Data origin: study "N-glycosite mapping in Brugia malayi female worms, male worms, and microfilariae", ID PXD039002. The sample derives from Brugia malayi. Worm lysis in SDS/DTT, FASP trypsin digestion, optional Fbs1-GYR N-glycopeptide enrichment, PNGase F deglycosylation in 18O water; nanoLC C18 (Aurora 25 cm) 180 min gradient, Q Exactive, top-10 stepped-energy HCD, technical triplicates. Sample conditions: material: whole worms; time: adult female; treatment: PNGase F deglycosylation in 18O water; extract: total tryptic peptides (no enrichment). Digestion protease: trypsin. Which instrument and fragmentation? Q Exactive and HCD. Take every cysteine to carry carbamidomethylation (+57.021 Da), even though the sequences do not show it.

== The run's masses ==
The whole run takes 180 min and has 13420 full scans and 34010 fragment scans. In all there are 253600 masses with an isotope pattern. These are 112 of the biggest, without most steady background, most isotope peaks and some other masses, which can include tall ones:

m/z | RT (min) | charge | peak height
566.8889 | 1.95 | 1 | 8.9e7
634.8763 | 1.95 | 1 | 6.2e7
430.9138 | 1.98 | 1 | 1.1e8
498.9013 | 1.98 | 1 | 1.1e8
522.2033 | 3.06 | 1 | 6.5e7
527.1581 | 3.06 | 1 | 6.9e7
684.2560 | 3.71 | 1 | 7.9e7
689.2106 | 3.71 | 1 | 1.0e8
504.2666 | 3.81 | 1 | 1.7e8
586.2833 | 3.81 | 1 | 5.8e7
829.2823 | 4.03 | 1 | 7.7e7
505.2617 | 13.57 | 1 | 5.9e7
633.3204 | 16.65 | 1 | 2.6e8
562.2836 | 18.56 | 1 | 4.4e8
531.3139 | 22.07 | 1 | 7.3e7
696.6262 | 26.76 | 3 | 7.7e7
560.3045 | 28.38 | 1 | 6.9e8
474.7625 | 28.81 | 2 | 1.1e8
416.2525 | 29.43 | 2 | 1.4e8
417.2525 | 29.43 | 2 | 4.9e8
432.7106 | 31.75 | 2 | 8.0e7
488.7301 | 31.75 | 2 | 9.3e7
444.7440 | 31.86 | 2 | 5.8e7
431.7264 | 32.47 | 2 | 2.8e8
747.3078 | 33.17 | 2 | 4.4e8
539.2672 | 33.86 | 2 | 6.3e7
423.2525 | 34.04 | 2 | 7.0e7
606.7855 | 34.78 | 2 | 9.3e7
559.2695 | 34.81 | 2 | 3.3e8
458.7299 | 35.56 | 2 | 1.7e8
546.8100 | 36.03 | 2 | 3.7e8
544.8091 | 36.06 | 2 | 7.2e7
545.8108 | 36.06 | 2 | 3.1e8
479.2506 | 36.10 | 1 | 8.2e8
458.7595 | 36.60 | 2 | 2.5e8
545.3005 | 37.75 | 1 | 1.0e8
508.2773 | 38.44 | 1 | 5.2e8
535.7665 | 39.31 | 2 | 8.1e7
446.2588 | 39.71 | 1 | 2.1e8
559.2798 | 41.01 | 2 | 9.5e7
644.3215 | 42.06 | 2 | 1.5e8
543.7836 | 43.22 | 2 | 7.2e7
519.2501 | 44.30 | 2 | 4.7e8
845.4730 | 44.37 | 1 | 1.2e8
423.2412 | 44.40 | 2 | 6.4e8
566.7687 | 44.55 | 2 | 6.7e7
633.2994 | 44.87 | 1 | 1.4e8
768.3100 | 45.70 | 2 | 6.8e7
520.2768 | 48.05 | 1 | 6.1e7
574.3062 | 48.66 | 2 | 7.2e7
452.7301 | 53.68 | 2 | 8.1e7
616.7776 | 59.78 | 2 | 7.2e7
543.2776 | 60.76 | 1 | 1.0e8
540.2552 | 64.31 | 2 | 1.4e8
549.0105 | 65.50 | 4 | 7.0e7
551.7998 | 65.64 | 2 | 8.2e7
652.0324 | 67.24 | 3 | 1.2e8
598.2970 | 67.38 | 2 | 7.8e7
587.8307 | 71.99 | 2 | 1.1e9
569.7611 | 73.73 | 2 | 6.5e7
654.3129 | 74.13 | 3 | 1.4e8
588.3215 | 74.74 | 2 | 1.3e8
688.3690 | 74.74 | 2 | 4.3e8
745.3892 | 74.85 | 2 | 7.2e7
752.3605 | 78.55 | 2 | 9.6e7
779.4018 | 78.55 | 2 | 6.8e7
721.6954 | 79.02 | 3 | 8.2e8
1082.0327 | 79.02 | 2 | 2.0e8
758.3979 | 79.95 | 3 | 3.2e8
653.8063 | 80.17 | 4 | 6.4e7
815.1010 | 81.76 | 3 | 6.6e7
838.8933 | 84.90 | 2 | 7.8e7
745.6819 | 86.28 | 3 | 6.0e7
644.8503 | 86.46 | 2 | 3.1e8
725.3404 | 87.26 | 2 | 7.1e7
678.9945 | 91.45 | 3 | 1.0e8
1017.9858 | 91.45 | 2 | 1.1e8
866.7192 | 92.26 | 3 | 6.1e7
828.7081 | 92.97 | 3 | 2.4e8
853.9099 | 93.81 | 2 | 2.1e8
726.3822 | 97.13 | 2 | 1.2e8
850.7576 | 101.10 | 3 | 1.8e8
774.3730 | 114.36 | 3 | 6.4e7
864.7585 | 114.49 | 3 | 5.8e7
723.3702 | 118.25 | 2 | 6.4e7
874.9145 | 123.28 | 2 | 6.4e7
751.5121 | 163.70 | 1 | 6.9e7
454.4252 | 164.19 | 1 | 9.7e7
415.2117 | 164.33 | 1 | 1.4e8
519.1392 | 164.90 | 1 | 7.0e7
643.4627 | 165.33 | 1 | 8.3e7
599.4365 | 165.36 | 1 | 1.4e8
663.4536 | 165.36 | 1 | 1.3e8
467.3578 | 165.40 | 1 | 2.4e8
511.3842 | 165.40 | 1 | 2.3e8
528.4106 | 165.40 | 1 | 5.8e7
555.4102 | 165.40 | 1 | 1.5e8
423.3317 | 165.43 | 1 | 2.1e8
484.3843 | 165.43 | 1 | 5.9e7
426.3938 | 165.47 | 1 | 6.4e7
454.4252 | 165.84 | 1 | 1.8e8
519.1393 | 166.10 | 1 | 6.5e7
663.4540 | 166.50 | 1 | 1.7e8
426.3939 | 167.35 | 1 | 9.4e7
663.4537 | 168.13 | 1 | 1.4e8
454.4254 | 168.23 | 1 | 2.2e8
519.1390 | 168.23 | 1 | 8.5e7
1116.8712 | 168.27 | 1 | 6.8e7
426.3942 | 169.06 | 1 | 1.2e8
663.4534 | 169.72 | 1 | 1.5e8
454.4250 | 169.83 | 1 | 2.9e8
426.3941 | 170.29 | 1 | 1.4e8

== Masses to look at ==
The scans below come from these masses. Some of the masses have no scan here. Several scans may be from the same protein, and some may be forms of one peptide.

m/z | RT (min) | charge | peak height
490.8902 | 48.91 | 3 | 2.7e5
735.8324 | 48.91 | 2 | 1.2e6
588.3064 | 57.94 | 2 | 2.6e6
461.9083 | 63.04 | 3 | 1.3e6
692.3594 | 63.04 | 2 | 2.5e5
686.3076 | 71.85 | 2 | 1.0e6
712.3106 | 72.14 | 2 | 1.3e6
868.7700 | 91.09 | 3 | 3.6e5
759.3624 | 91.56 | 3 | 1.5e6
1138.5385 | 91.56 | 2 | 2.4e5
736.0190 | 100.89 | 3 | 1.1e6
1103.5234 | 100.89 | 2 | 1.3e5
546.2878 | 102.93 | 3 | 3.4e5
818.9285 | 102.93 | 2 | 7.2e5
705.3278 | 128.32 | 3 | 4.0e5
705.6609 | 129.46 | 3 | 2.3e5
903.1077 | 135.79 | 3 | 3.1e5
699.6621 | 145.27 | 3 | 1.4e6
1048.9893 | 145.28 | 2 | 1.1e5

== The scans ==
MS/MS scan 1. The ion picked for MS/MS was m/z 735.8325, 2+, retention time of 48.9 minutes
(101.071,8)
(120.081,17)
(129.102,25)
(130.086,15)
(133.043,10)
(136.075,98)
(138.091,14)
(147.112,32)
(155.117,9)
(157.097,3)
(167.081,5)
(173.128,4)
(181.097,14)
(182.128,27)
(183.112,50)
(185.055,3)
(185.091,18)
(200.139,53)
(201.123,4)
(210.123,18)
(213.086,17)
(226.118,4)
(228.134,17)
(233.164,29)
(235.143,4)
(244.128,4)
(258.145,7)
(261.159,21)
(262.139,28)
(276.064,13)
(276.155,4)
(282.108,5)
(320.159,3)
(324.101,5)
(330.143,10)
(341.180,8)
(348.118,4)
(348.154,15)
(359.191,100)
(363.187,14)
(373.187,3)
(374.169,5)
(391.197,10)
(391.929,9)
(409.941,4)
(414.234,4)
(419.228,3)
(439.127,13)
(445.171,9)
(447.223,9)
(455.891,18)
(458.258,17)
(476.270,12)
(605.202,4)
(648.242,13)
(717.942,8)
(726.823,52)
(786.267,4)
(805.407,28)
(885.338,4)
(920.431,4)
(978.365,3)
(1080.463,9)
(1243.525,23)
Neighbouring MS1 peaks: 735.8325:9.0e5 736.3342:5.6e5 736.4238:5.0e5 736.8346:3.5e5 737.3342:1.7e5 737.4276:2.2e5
Putative peptide: QVYCDPSYVPDK
Reliability: 99%
Also possible: none in contention
From: Rab GDP dissociation inhibitor (bma-gdi-1, A0A0H5S9N2)
Annotation:
ion	m/z
a1	101.07
y1-H2O	129.10
y1-NH3	130.09
immonium C(cam)	133.04
immonium Y	136.08
y1	147.11
internal PS-CO	157.10
internal PS-H2O	167.08
internal PS	185.09
a2	200.14
b2-H2O	210.12
internal DP	213.09
b2	228.13
y2-H2O	244.13
y2	262.14
internal CD	276.06
internal YC	324.10
internal PSY-H2O	330.14
y3-H2O	341.18
internal PSY	348.15
y3	359.19
b3-H2O	373.19
b3-NH3	374.17
b3	391.20
internal YCD	439.13
internal PSYV	447.22
y4	458.26
b5-H2O	648.24
prec-H2O 2+	726.82
y7	805.41
y8	920.43
y9	1080.46
y10	1243.53

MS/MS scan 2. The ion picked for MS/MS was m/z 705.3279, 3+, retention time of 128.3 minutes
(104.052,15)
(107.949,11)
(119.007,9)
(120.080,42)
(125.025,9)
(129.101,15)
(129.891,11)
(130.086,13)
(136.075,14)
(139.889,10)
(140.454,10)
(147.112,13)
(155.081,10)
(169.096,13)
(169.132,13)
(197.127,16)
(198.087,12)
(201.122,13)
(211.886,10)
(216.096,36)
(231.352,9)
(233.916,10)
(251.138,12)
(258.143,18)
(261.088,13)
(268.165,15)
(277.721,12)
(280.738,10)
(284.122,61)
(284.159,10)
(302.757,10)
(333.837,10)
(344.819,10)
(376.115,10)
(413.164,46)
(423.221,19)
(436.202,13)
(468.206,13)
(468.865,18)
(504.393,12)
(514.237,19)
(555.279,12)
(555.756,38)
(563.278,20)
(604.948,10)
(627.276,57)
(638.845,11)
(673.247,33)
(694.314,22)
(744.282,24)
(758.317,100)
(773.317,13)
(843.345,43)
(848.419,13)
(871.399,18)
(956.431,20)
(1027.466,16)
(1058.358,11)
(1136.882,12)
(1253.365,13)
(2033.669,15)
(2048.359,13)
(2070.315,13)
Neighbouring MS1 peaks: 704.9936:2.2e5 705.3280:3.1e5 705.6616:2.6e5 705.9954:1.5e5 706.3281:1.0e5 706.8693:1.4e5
Putative peptide: VPADEMEALATNLMGM(ox)FEK selected as M+1
Reliability: 98%
Also possible: none in contention
From: Rab GDP dissociation inhibitor (bma-gdi-1, A0A0H5S9N2)
Annotation:
ion	m/z
immonium M	104.05
immonium F	120.08
y1-H2O	129.10
y1-NH3	130.09
y1	147.11
a2	169.13
b2	197.13
y2-H2O	258.14
b3	268.17
internal PAD	284.12
internal DEM	376.12
internal PADE	413.16
y3	423.22
y7 2+	436.20
y5-CH4SO	563.28
y5	627.28
internal PADEME	673.25
y6-CH4SO	694.31
y6	758.32
b8	843.35
y7	871.40
b9	956.43
b10	1027.47

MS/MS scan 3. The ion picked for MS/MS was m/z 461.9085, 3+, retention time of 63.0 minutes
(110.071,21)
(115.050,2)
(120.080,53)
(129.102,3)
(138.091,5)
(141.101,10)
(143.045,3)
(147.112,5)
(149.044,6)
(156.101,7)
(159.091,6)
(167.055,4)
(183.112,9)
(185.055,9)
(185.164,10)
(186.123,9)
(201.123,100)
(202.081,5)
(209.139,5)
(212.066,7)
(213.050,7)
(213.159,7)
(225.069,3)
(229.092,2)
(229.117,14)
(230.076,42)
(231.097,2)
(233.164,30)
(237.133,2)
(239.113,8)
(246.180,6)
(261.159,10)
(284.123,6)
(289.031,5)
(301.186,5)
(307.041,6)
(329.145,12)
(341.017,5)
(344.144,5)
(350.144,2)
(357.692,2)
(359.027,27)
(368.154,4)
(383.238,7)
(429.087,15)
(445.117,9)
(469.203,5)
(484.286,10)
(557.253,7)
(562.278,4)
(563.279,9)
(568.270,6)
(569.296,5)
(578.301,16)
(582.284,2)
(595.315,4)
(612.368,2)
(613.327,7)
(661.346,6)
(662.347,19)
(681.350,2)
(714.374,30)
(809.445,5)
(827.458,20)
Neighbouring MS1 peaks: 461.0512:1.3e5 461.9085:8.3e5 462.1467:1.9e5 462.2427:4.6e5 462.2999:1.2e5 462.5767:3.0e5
Putative peptide: DLDNVLTETHVK
Reliability: 99%
Also possible: none in contention
From: Bm3962, isoform a (fab1, A0A1P6BZN0)
Annotation:
ion	m/z
immonium H	110.07
y1-H2O	129.10
y1	147.11
a2	201.12
b2	229.12
y2	246.18
internal DNV	329.15
b3	344.14
internal ETH-H2O	350.14
y6 2+	357.69
internal ETH	368.15
y3	383.24
internal TETH	469.20
y4	484.29
b5	557.25
y10-H2O 2+	569.30
y10 2+	578.30
y5-H2O	595.32
y5	613.33
y6	714.37
y7-H2O	809.45
y7	827.46

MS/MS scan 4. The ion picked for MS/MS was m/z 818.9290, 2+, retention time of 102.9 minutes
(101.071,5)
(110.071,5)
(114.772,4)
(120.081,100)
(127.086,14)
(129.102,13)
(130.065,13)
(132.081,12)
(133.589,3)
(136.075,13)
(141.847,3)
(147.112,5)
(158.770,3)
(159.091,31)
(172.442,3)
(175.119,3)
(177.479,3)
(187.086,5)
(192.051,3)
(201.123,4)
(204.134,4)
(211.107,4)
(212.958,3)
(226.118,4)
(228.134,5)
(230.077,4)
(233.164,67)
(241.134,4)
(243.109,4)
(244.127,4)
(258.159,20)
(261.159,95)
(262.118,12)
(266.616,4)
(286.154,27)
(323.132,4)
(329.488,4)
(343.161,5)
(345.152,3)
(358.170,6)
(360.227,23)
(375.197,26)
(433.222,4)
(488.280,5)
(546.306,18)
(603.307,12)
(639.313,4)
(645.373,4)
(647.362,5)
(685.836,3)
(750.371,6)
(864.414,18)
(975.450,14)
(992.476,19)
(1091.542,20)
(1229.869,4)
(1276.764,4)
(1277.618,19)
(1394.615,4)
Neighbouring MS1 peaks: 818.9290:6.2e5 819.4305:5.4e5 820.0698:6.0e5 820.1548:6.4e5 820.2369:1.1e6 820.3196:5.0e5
Putative peptide: FLVWVQNFDINNK
Reliability: 99%
Also possible: none in contention
From: Rab GDP dissociation inhibitor (bma-gdi-1, A0A0H5S9N2)
Annotation:
ion	m/z
immonium Q	101.07
immonium F	120.08
y1-H2O	129.10
y1	147.11
immonium W	159.09
internal VQ	228.13
a2	233.16
internal QN	243.11
y2-NH3	244.13
internal VW-CO	258.16
b2	261.16
internal NF	262.12
internal VW	286.15
internal DIN	343.16
y3-NH3	358.17
b3	360.23
y3	375.20
y4	488.28
b4	546.31
y5	603.31
y10 2+	639.31
b5	645.37
y6	750.37
y7	864.41
y8-NH3	975.45
y8	992.48
y9	1091.54
y10	1277.62

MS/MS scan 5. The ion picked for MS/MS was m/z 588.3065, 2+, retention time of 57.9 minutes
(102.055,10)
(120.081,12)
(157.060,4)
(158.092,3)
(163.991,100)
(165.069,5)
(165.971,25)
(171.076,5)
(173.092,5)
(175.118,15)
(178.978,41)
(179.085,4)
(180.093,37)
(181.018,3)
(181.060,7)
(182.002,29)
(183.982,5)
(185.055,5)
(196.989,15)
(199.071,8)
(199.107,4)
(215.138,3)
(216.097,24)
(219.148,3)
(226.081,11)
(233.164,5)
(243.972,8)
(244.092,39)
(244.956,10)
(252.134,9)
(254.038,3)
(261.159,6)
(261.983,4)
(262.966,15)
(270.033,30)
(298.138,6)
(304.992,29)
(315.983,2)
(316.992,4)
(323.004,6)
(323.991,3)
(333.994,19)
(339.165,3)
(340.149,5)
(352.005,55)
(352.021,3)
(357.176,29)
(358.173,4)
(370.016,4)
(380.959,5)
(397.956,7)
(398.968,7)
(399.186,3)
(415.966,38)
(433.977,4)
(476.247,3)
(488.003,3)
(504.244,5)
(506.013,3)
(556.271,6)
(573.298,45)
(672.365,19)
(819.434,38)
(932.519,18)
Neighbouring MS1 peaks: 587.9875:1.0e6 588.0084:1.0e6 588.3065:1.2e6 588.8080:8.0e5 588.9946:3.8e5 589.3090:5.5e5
Putative peptide: NELFVPTAER
Reliability: 99%
Also possible: none in contention
From: Rab GDP dissociation inhibitor (bma-gdi-1, A0A0H5S9N2)
Annotation:
ion	m/z
immonium E	102.06
immonium F	120.08
y1-NH3	158.09
y1	175.12
a2	216.10
b2-H2O	226.08
b2	244.09
b3-H2O	339.17
b3-NH3	340.15
b3	357.18
y3-NH3	358.17
internal PTAE	399.19
y4	476.25
b4	504.24
y5-NH3	556.27
y5	573.30
y6	672.37
y7	819.43
y8	932.52

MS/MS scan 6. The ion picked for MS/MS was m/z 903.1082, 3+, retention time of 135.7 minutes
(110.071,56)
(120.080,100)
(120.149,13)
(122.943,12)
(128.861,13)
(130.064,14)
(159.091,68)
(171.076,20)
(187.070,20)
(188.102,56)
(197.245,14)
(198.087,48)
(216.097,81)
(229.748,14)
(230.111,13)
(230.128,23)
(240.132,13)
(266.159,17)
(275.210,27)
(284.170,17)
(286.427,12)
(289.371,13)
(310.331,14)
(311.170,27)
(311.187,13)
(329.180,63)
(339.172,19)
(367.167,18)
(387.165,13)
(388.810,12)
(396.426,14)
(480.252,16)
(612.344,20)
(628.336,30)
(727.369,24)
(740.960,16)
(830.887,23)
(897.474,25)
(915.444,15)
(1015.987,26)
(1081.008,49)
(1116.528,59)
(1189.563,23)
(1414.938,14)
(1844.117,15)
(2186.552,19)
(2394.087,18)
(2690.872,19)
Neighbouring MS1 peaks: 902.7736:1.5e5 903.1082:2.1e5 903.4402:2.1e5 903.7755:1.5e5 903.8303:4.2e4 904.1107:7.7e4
Putative peptide: NTLFAEWALGEEFTAEAVDSLQHK selected as M+1
Reliability: 90%
Also possible: none in contention
From: Bm3962, isoform a (fab1, A0A1P6BZN0)
Annotation:
ion	m/z
immonium H	110.07
immonium F	120.08
immonium W	159.09
internal GE	187.07
a2	188.10
b2-H2O	198.09
b2	216.10
y2-H2O	266.16
y2	284.17
b3-H2O	311.17
b3	329.18
internal AEW	387.17
y5	612.34
y6	727.37
y15 2+	830.89
y8	897.47
y18 2+	1015.99
y21 2+	1189.56

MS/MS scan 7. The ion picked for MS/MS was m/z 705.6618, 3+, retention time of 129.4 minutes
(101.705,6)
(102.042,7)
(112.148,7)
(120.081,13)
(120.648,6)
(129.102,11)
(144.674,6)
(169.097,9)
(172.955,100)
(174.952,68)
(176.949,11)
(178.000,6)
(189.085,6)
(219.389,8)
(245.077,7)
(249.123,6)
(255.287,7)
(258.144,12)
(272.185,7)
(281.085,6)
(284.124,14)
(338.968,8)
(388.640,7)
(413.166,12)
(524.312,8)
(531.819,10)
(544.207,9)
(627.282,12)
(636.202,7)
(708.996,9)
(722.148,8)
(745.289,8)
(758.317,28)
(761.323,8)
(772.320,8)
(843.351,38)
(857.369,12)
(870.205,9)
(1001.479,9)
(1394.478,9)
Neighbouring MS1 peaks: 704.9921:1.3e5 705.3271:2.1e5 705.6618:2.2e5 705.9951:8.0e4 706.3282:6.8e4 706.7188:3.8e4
Putative peptide: VPADEMEALATNLMGM(ox)FEK selected as M+2
Reliability: 60%
Also possible: none in contention
From: Rab GDP dissociation inhibitor (bma-gdi-1, A0A0H5S9N2), if the peptide is right
Annotation:
ion	m/z
immonium F	120.08
y1-H2O	129.10
y2-H2O	258.14
internal PAD	284.12
internal PADE	413.17
internal PADEM	544.21
y5	627.28
y6	758.32
b7	772.32
b8	843.35
y15-NH3 2+	857.37

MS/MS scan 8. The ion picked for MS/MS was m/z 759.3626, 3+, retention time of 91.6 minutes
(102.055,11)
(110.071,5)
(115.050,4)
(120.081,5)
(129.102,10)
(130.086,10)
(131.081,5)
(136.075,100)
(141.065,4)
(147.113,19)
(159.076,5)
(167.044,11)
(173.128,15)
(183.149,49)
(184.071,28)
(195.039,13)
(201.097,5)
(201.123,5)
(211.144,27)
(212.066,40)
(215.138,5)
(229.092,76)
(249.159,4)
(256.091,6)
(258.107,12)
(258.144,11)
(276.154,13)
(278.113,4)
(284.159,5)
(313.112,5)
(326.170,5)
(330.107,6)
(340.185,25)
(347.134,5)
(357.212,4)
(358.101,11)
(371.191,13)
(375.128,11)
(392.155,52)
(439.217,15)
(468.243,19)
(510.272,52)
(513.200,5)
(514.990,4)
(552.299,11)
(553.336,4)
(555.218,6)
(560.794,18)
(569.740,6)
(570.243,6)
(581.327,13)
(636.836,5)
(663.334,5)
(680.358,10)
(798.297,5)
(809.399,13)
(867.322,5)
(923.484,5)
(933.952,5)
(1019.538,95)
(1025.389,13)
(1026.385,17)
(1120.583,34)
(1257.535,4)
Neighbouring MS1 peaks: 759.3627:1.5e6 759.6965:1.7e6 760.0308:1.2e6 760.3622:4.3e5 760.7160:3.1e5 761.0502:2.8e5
Putative peptide: NNYYGGESASLTPLEQLYEK
Reliability: 99%
Also possible: none in contention
From: Rab GDP dissociation inhibitor (bma-gdi-1, A0A0H5S9N2)
Annotation:
ion	m/z
immonium E	102.06
internal GG	115.05
y1-H2O	129.10
y1-NH3	130.09
internal SA-CO	131.08
immonium Y	136.08
internal SA-H2O	141.07
y1	147.11
internal SA	159.08
internal SL-CO	173.13
internal PL-CO	183.15
a2	201.10
internal SL	201.12
internal PL	211.14
b2-NH3	212.07
internal LT	215.14
b2	229.09
internal EQ	258.11
y2-H2O	258.14
y2	276.15
internal NY	278.11
internal PLE	340.19
internal LEQ	371.19
b3-NH3	375.13
b3	392.16
y3	439.22
internal PLEQ	468.24
y8 2+	510.27
y4	552.30
b4	555.22
y9 2+	560.79
internal PLEQL	581.33
y5-NH3	663.33
y5	680.36
b7	798.30
y6	809.40
b8-H2O	867.32
y17-H2O 2+	933.95
y8	1019.54
b10-H2O	1025.39
b10-NH3	1026.39
y9	1120.58
b12	1257.54

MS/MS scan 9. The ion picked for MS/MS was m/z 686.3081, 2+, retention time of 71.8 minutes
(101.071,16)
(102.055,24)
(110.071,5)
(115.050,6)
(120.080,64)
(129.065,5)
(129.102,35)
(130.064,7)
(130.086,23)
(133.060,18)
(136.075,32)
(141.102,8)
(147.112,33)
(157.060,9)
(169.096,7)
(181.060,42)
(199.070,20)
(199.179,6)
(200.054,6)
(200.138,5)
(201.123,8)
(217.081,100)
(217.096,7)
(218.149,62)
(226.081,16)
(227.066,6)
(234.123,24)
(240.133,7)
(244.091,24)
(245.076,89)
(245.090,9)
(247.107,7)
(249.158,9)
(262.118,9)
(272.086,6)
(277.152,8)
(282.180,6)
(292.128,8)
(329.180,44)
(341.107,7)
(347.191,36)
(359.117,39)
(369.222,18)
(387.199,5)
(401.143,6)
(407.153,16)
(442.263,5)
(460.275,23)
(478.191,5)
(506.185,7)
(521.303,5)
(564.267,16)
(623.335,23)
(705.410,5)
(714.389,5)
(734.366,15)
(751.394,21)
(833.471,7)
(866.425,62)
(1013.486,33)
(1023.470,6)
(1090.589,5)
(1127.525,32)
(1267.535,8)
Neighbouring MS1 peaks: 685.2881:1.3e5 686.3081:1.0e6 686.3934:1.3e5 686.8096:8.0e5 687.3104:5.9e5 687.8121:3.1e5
Putative peptide: DENFDQYLEAK
Reliability: 99%
Also possible: none in contention
From: Bm3962, isoform a (fab1, A0A1P6BZN0)
Annotation:
ion	m/z
immonium Q	101.07
immonium E	102.06
immonium F	120.08
y1-H2O	129.10
y1-NH3	130.09
immonium Y	136.08
y1	147.11
y2-H2O	200.14
y2-NH3	201.12
a2	217.08
y2	218.15
internal EN-H2O	226.08
b2-H2O	227.07
internal NF-CO	234.12
internal EN	244.09
b2	245.08
internal YL-CO	249.16
internal NF	262.12
internal YL	277.15
internal QY	292.13
y3-H2O	329.18
b3-H2O	341.11
y3	347.19
b3	359.12
internal DQY	407.15
y4-H2O	442.26
y4	460.28
a4	478.19
b4	506.19
y9 2+	564.27
y5	623.34
y6-NH3	734.37
y6	751.39
y7	866.43
y8	1013.49
y9	1127.53

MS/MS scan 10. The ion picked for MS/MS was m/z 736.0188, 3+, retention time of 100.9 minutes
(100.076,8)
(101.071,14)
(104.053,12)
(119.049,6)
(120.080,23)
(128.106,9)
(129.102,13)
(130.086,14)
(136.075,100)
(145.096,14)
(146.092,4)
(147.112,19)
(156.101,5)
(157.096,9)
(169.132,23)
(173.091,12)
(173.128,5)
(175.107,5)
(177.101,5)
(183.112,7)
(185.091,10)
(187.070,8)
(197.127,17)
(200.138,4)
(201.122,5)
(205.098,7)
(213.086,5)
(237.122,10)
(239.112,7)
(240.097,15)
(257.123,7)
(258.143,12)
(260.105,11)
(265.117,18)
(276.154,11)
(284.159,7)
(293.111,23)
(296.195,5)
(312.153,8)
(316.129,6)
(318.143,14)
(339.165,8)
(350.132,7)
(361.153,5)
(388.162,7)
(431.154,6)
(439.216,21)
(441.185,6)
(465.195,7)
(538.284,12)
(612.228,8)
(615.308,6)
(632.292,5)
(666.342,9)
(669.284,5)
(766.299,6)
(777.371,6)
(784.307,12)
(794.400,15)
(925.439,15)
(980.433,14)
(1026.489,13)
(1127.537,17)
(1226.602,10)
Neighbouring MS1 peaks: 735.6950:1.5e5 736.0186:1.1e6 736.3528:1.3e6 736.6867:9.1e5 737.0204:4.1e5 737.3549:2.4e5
Putative peptide: ATYEGFDPVVTTMQQVYEK
Reliability: 99%
Also possible: none in contention
From: Rab GDP dissociation inhibitor (bma-gdi-1, A0A0H5S9N2)
Annotation:
ion	m/z
immonium Q	101.07
immonium M	104.05
immonium F	120.08
y1-H2O	129.10
y1-NH3	130.09
immonium Y	136.08
a2	145.10
y1	147.11
internal PV-CO	169.13
b2	173.09
internal VT-CO	173.13
internal VT-H2O	183.11
internal DP-CO	185.09
internal EG	187.07
internal PV	197.13
internal VT	201.12
internal DP	213.09
internal TY-CO	237.12
internal QQ	257.12
y2-H2O	258.14
internal MQ	260.11
internal TY	265.12
y2	276.15
internal YE	293.11
internal PVV	296.20
internal DPV	312.15
b3-H2O	318.14
internal YEG	350.13
internal TMQ	361.15
internal MQQ	388.16
y3	439.22
b4	465.20
y4	538.28
y5	666.34
b6	669.28
b7-H2O	766.30
y6-NH3	777.37
b7	784.31
y6	794.40
y7	925.44
b9	980.43
y8	1026.49
y9	1127.54
y10	1226.60

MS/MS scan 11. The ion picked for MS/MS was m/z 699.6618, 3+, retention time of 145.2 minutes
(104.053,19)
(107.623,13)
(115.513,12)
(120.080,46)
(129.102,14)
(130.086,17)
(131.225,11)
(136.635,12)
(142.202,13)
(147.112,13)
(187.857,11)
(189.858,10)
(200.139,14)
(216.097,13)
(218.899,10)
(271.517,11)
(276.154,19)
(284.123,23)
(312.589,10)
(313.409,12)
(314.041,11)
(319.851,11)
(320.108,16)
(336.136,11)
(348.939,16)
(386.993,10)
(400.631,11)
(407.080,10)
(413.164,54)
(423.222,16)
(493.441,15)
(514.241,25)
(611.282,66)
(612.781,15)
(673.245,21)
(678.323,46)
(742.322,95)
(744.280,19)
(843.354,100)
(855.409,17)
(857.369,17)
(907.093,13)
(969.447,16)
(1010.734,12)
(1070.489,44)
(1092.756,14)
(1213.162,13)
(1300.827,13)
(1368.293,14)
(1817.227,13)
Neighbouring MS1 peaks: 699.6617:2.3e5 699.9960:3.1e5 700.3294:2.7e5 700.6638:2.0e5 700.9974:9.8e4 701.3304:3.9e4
Putative peptide: VPADEMEALATNLMGMFEK
Reliability: 99%
Also possible: none in contention
From: Rab GDP dissociation inhibitor (bma-gdi-1, A0A0H5S9N2)
Annotation:
ion	m/z
immonium M	104.05
immonium F	120.08
y1-H2O	129.10
y1-NH3	130.09
y1	147.11
internal TN	216.10
y2	276.15
internal PAD	284.12
internal MGM	320.11
internal GMF	336.14
internal PADE	413.16
y3	423.22
y5	611.28
internal PADEME	673.25
y6	742.32
b8	843.35
y7	855.41
y8	969.45
y9	1070.49

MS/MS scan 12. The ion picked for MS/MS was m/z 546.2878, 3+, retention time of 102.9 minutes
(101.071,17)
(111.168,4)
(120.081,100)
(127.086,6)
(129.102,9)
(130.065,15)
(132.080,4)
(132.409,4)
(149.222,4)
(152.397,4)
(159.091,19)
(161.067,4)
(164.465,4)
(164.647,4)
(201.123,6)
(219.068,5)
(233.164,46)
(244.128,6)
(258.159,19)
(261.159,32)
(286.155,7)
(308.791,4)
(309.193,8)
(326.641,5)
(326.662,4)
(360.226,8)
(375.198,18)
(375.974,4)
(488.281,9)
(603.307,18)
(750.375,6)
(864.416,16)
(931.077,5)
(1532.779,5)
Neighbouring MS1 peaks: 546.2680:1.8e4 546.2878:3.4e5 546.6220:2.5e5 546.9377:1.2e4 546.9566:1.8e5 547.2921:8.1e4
Same neutral mass as scan 4, in a different charge state and at about the same time. Recurring here: scan 4's b2, b3, y3, y4, y5, y6 and y7.
Putative peptide: FLVWVQNFDINNK
Reliability: 99%
Also possible: none in contention
From: Rab GDP dissociation inhibitor (bma-gdi-1, A0A0H5S9N2)
Annotation:
ion	m/z
immonium Q	101.07
immonium F	120.08
y1-H2O	129.10
immonium W	159.09
a2	233.16
y2-NH3	244.13
internal VW-CO	258.16
b2	261.16
internal VW	286.16
b3	360.23
y3	375.20
y4	488.28
y5	603.31
y6	750.38
y7	864.42

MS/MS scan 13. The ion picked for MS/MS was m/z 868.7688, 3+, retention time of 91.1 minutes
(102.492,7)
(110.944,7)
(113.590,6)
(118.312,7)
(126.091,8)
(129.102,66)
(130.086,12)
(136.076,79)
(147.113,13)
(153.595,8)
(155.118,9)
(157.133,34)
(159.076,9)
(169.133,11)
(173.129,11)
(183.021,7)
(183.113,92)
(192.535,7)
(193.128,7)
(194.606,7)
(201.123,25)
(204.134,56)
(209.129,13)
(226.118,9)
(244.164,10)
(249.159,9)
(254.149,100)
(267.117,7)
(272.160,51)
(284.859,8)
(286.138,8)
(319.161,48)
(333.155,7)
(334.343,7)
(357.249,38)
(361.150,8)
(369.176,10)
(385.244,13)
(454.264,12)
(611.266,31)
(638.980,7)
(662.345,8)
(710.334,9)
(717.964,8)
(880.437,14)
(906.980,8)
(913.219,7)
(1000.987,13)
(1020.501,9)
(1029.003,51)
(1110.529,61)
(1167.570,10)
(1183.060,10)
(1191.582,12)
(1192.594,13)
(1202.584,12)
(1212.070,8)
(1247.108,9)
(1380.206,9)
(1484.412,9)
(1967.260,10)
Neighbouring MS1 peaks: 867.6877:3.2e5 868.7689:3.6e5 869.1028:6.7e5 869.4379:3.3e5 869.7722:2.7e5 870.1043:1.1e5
Putative peptide: LSAIYGGTYMLDKPVDGIVYEN(deam)GK
Reliability: 99%
Also possible: none in contention
From: Rab GDP dissociation inhibitor (bma-gdi-1, A0A0H5S9N2)
Annotation:
ion	m/z
y1-H2O	129.10
y1-NH3	130.09
immonium Y	136.08
y1	147.11
internal SA	159.08
a2	173.13
b2-H2O	183.11
b2	201.12
y2	204.13
a3	244.16
b3-H2O	254.15
b3	272.16
internal DGI	286.14
y3	319.16
a4	357.25
internal PVDG	369.18
b4	385.24
internal LDKP	454.26
y5	611.27
b7	662.35
y6	710.33
y8	880.44
y19 2+	1029.00
y20 2+	1110.53
y11	1191.58
y11 isotope	1192.59
y22 2+	1202.58

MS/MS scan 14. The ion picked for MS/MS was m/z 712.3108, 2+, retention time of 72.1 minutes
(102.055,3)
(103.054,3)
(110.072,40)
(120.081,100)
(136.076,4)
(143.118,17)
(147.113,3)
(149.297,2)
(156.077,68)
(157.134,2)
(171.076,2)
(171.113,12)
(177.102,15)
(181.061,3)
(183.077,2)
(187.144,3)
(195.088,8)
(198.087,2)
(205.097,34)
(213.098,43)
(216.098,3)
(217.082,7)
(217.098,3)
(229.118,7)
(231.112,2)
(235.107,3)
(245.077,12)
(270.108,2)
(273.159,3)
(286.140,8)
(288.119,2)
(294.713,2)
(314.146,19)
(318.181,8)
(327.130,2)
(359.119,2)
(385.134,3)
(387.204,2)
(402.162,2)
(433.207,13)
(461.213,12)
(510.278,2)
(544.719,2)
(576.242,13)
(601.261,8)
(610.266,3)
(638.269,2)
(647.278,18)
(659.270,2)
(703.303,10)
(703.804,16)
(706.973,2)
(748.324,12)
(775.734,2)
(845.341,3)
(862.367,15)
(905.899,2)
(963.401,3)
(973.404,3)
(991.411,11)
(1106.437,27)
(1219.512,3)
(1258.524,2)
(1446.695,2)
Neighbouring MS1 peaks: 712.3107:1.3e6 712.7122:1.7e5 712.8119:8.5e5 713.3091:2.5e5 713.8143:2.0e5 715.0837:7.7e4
Putative peptide: FGLDENTADFTGH
Reliability: 99%
Also possible: none in contention
From: Rab GDP dissociation inhibitor (bma-gdi-1, A0A0H5S9N2)
Annotation:
ion	m/z
immonium E	102.06
immonium H	110.07
immonium F	120.08
internal GL-CO	143.12
y1	156.08
internal GL	171.11
a2	177.10
y2-H2O	195.09
internal NT-H2O	198.09
b2	205.10
y2	213.10
internal NT	216.10
internal DE-CO	217.08
internal LD	229.12
internal DE	245.08
internal TAD-H2O	270.11
internal GLD	286.14
internal TAD	288.12
y3	314.15
b3	318.18
internal DEN	359.12
internal NTAD	402.16
b4	433.21
y4	461.21
y10-H2O 2+	544.72
y5	576.24
y11-H2O 2+	601.26
y11 2+	610.27
y6	647.28
b6-NH3	659.27
prec-H2O 2+	703.30
prec-H2O 2+ isotope	703.80
y7	748.32
y8-NH3	845.34
y8	862.37
b9	963.40
y9-H2O	973.40
y9	991.41
y10	1106.44
y11	1219.51
y12-H2O	1258.52

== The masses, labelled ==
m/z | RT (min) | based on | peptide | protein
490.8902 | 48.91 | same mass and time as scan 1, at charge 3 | QVYCDPSYVPDK | bma-gdi-1
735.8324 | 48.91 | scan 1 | QVYCDPSYVPDK | bma-gdi-1
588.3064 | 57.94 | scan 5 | NELFVPTAER | bma-gdi-1
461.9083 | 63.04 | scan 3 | DLDNVLTETHVK | fab1
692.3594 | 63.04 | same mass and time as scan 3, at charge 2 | DLDNVLTETHVK | fab1
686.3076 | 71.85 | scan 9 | DENFDQYLEAK | fab1
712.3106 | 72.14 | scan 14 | FGLDENTADFTGH | bma-gdi-1
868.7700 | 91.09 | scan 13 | LSAIYGGTYMLDKPVDGIVYEN(deam)GK | bma-gdi-1
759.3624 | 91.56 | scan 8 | NNYYGGESASLTPLEQLYEK | bma-gdi-1
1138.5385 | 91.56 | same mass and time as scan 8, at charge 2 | NNYYGGESASLTPLEQLYEK | bma-gdi-1
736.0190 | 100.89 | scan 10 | ATYEGFDPVVTTMQQVYEK | bma-gdi-1
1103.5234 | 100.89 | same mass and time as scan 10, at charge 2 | ATYEGFDPVVTTMQQVYEK | bma-gdi-1
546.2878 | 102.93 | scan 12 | FLVWVQNFDINNK | bma-gdi-1
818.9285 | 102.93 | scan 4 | FLVWVQNFDINNK | bma-gdi-1
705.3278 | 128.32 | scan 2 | VPADEMEALATNLMGM(ox)FEK selected as M+1 | bma-gdi-1
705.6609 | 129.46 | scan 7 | VPADEMEALATNLMGM(ox)FEK selected as M+2 (uncertain) | bma-gdi-1, if the peptide is right
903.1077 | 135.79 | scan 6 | NTLFAEWALGEEFTAEAVDSLQHK selected as M+1 | fab1
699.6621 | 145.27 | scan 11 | VPADEMEALATNLMGMFEK | bma-gdi-1
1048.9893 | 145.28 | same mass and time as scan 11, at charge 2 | VPADEMEALATNLMGMFEK | bma-gdi-1

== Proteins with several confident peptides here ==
- Scans 1, 2, 4, 5, 8, 10, 11, 12, 13 and 14: 8 peptides of Rab GDP dissociation inhibitor (bma-gdi-1, A0A0H5S9N2). These scans cover residues 36-55, 120-138, 144-188, 200-209, 242-265 and 280-291 of its 444 residues. Scan 7 may belong here too.
- Scans 3, 6 and 9: 3 peptides of Bm3962, isoform a (fab1, A0A1P6BZN0). These scans cover residues 44-54, 94-117 and 124-135 of its 172 residues.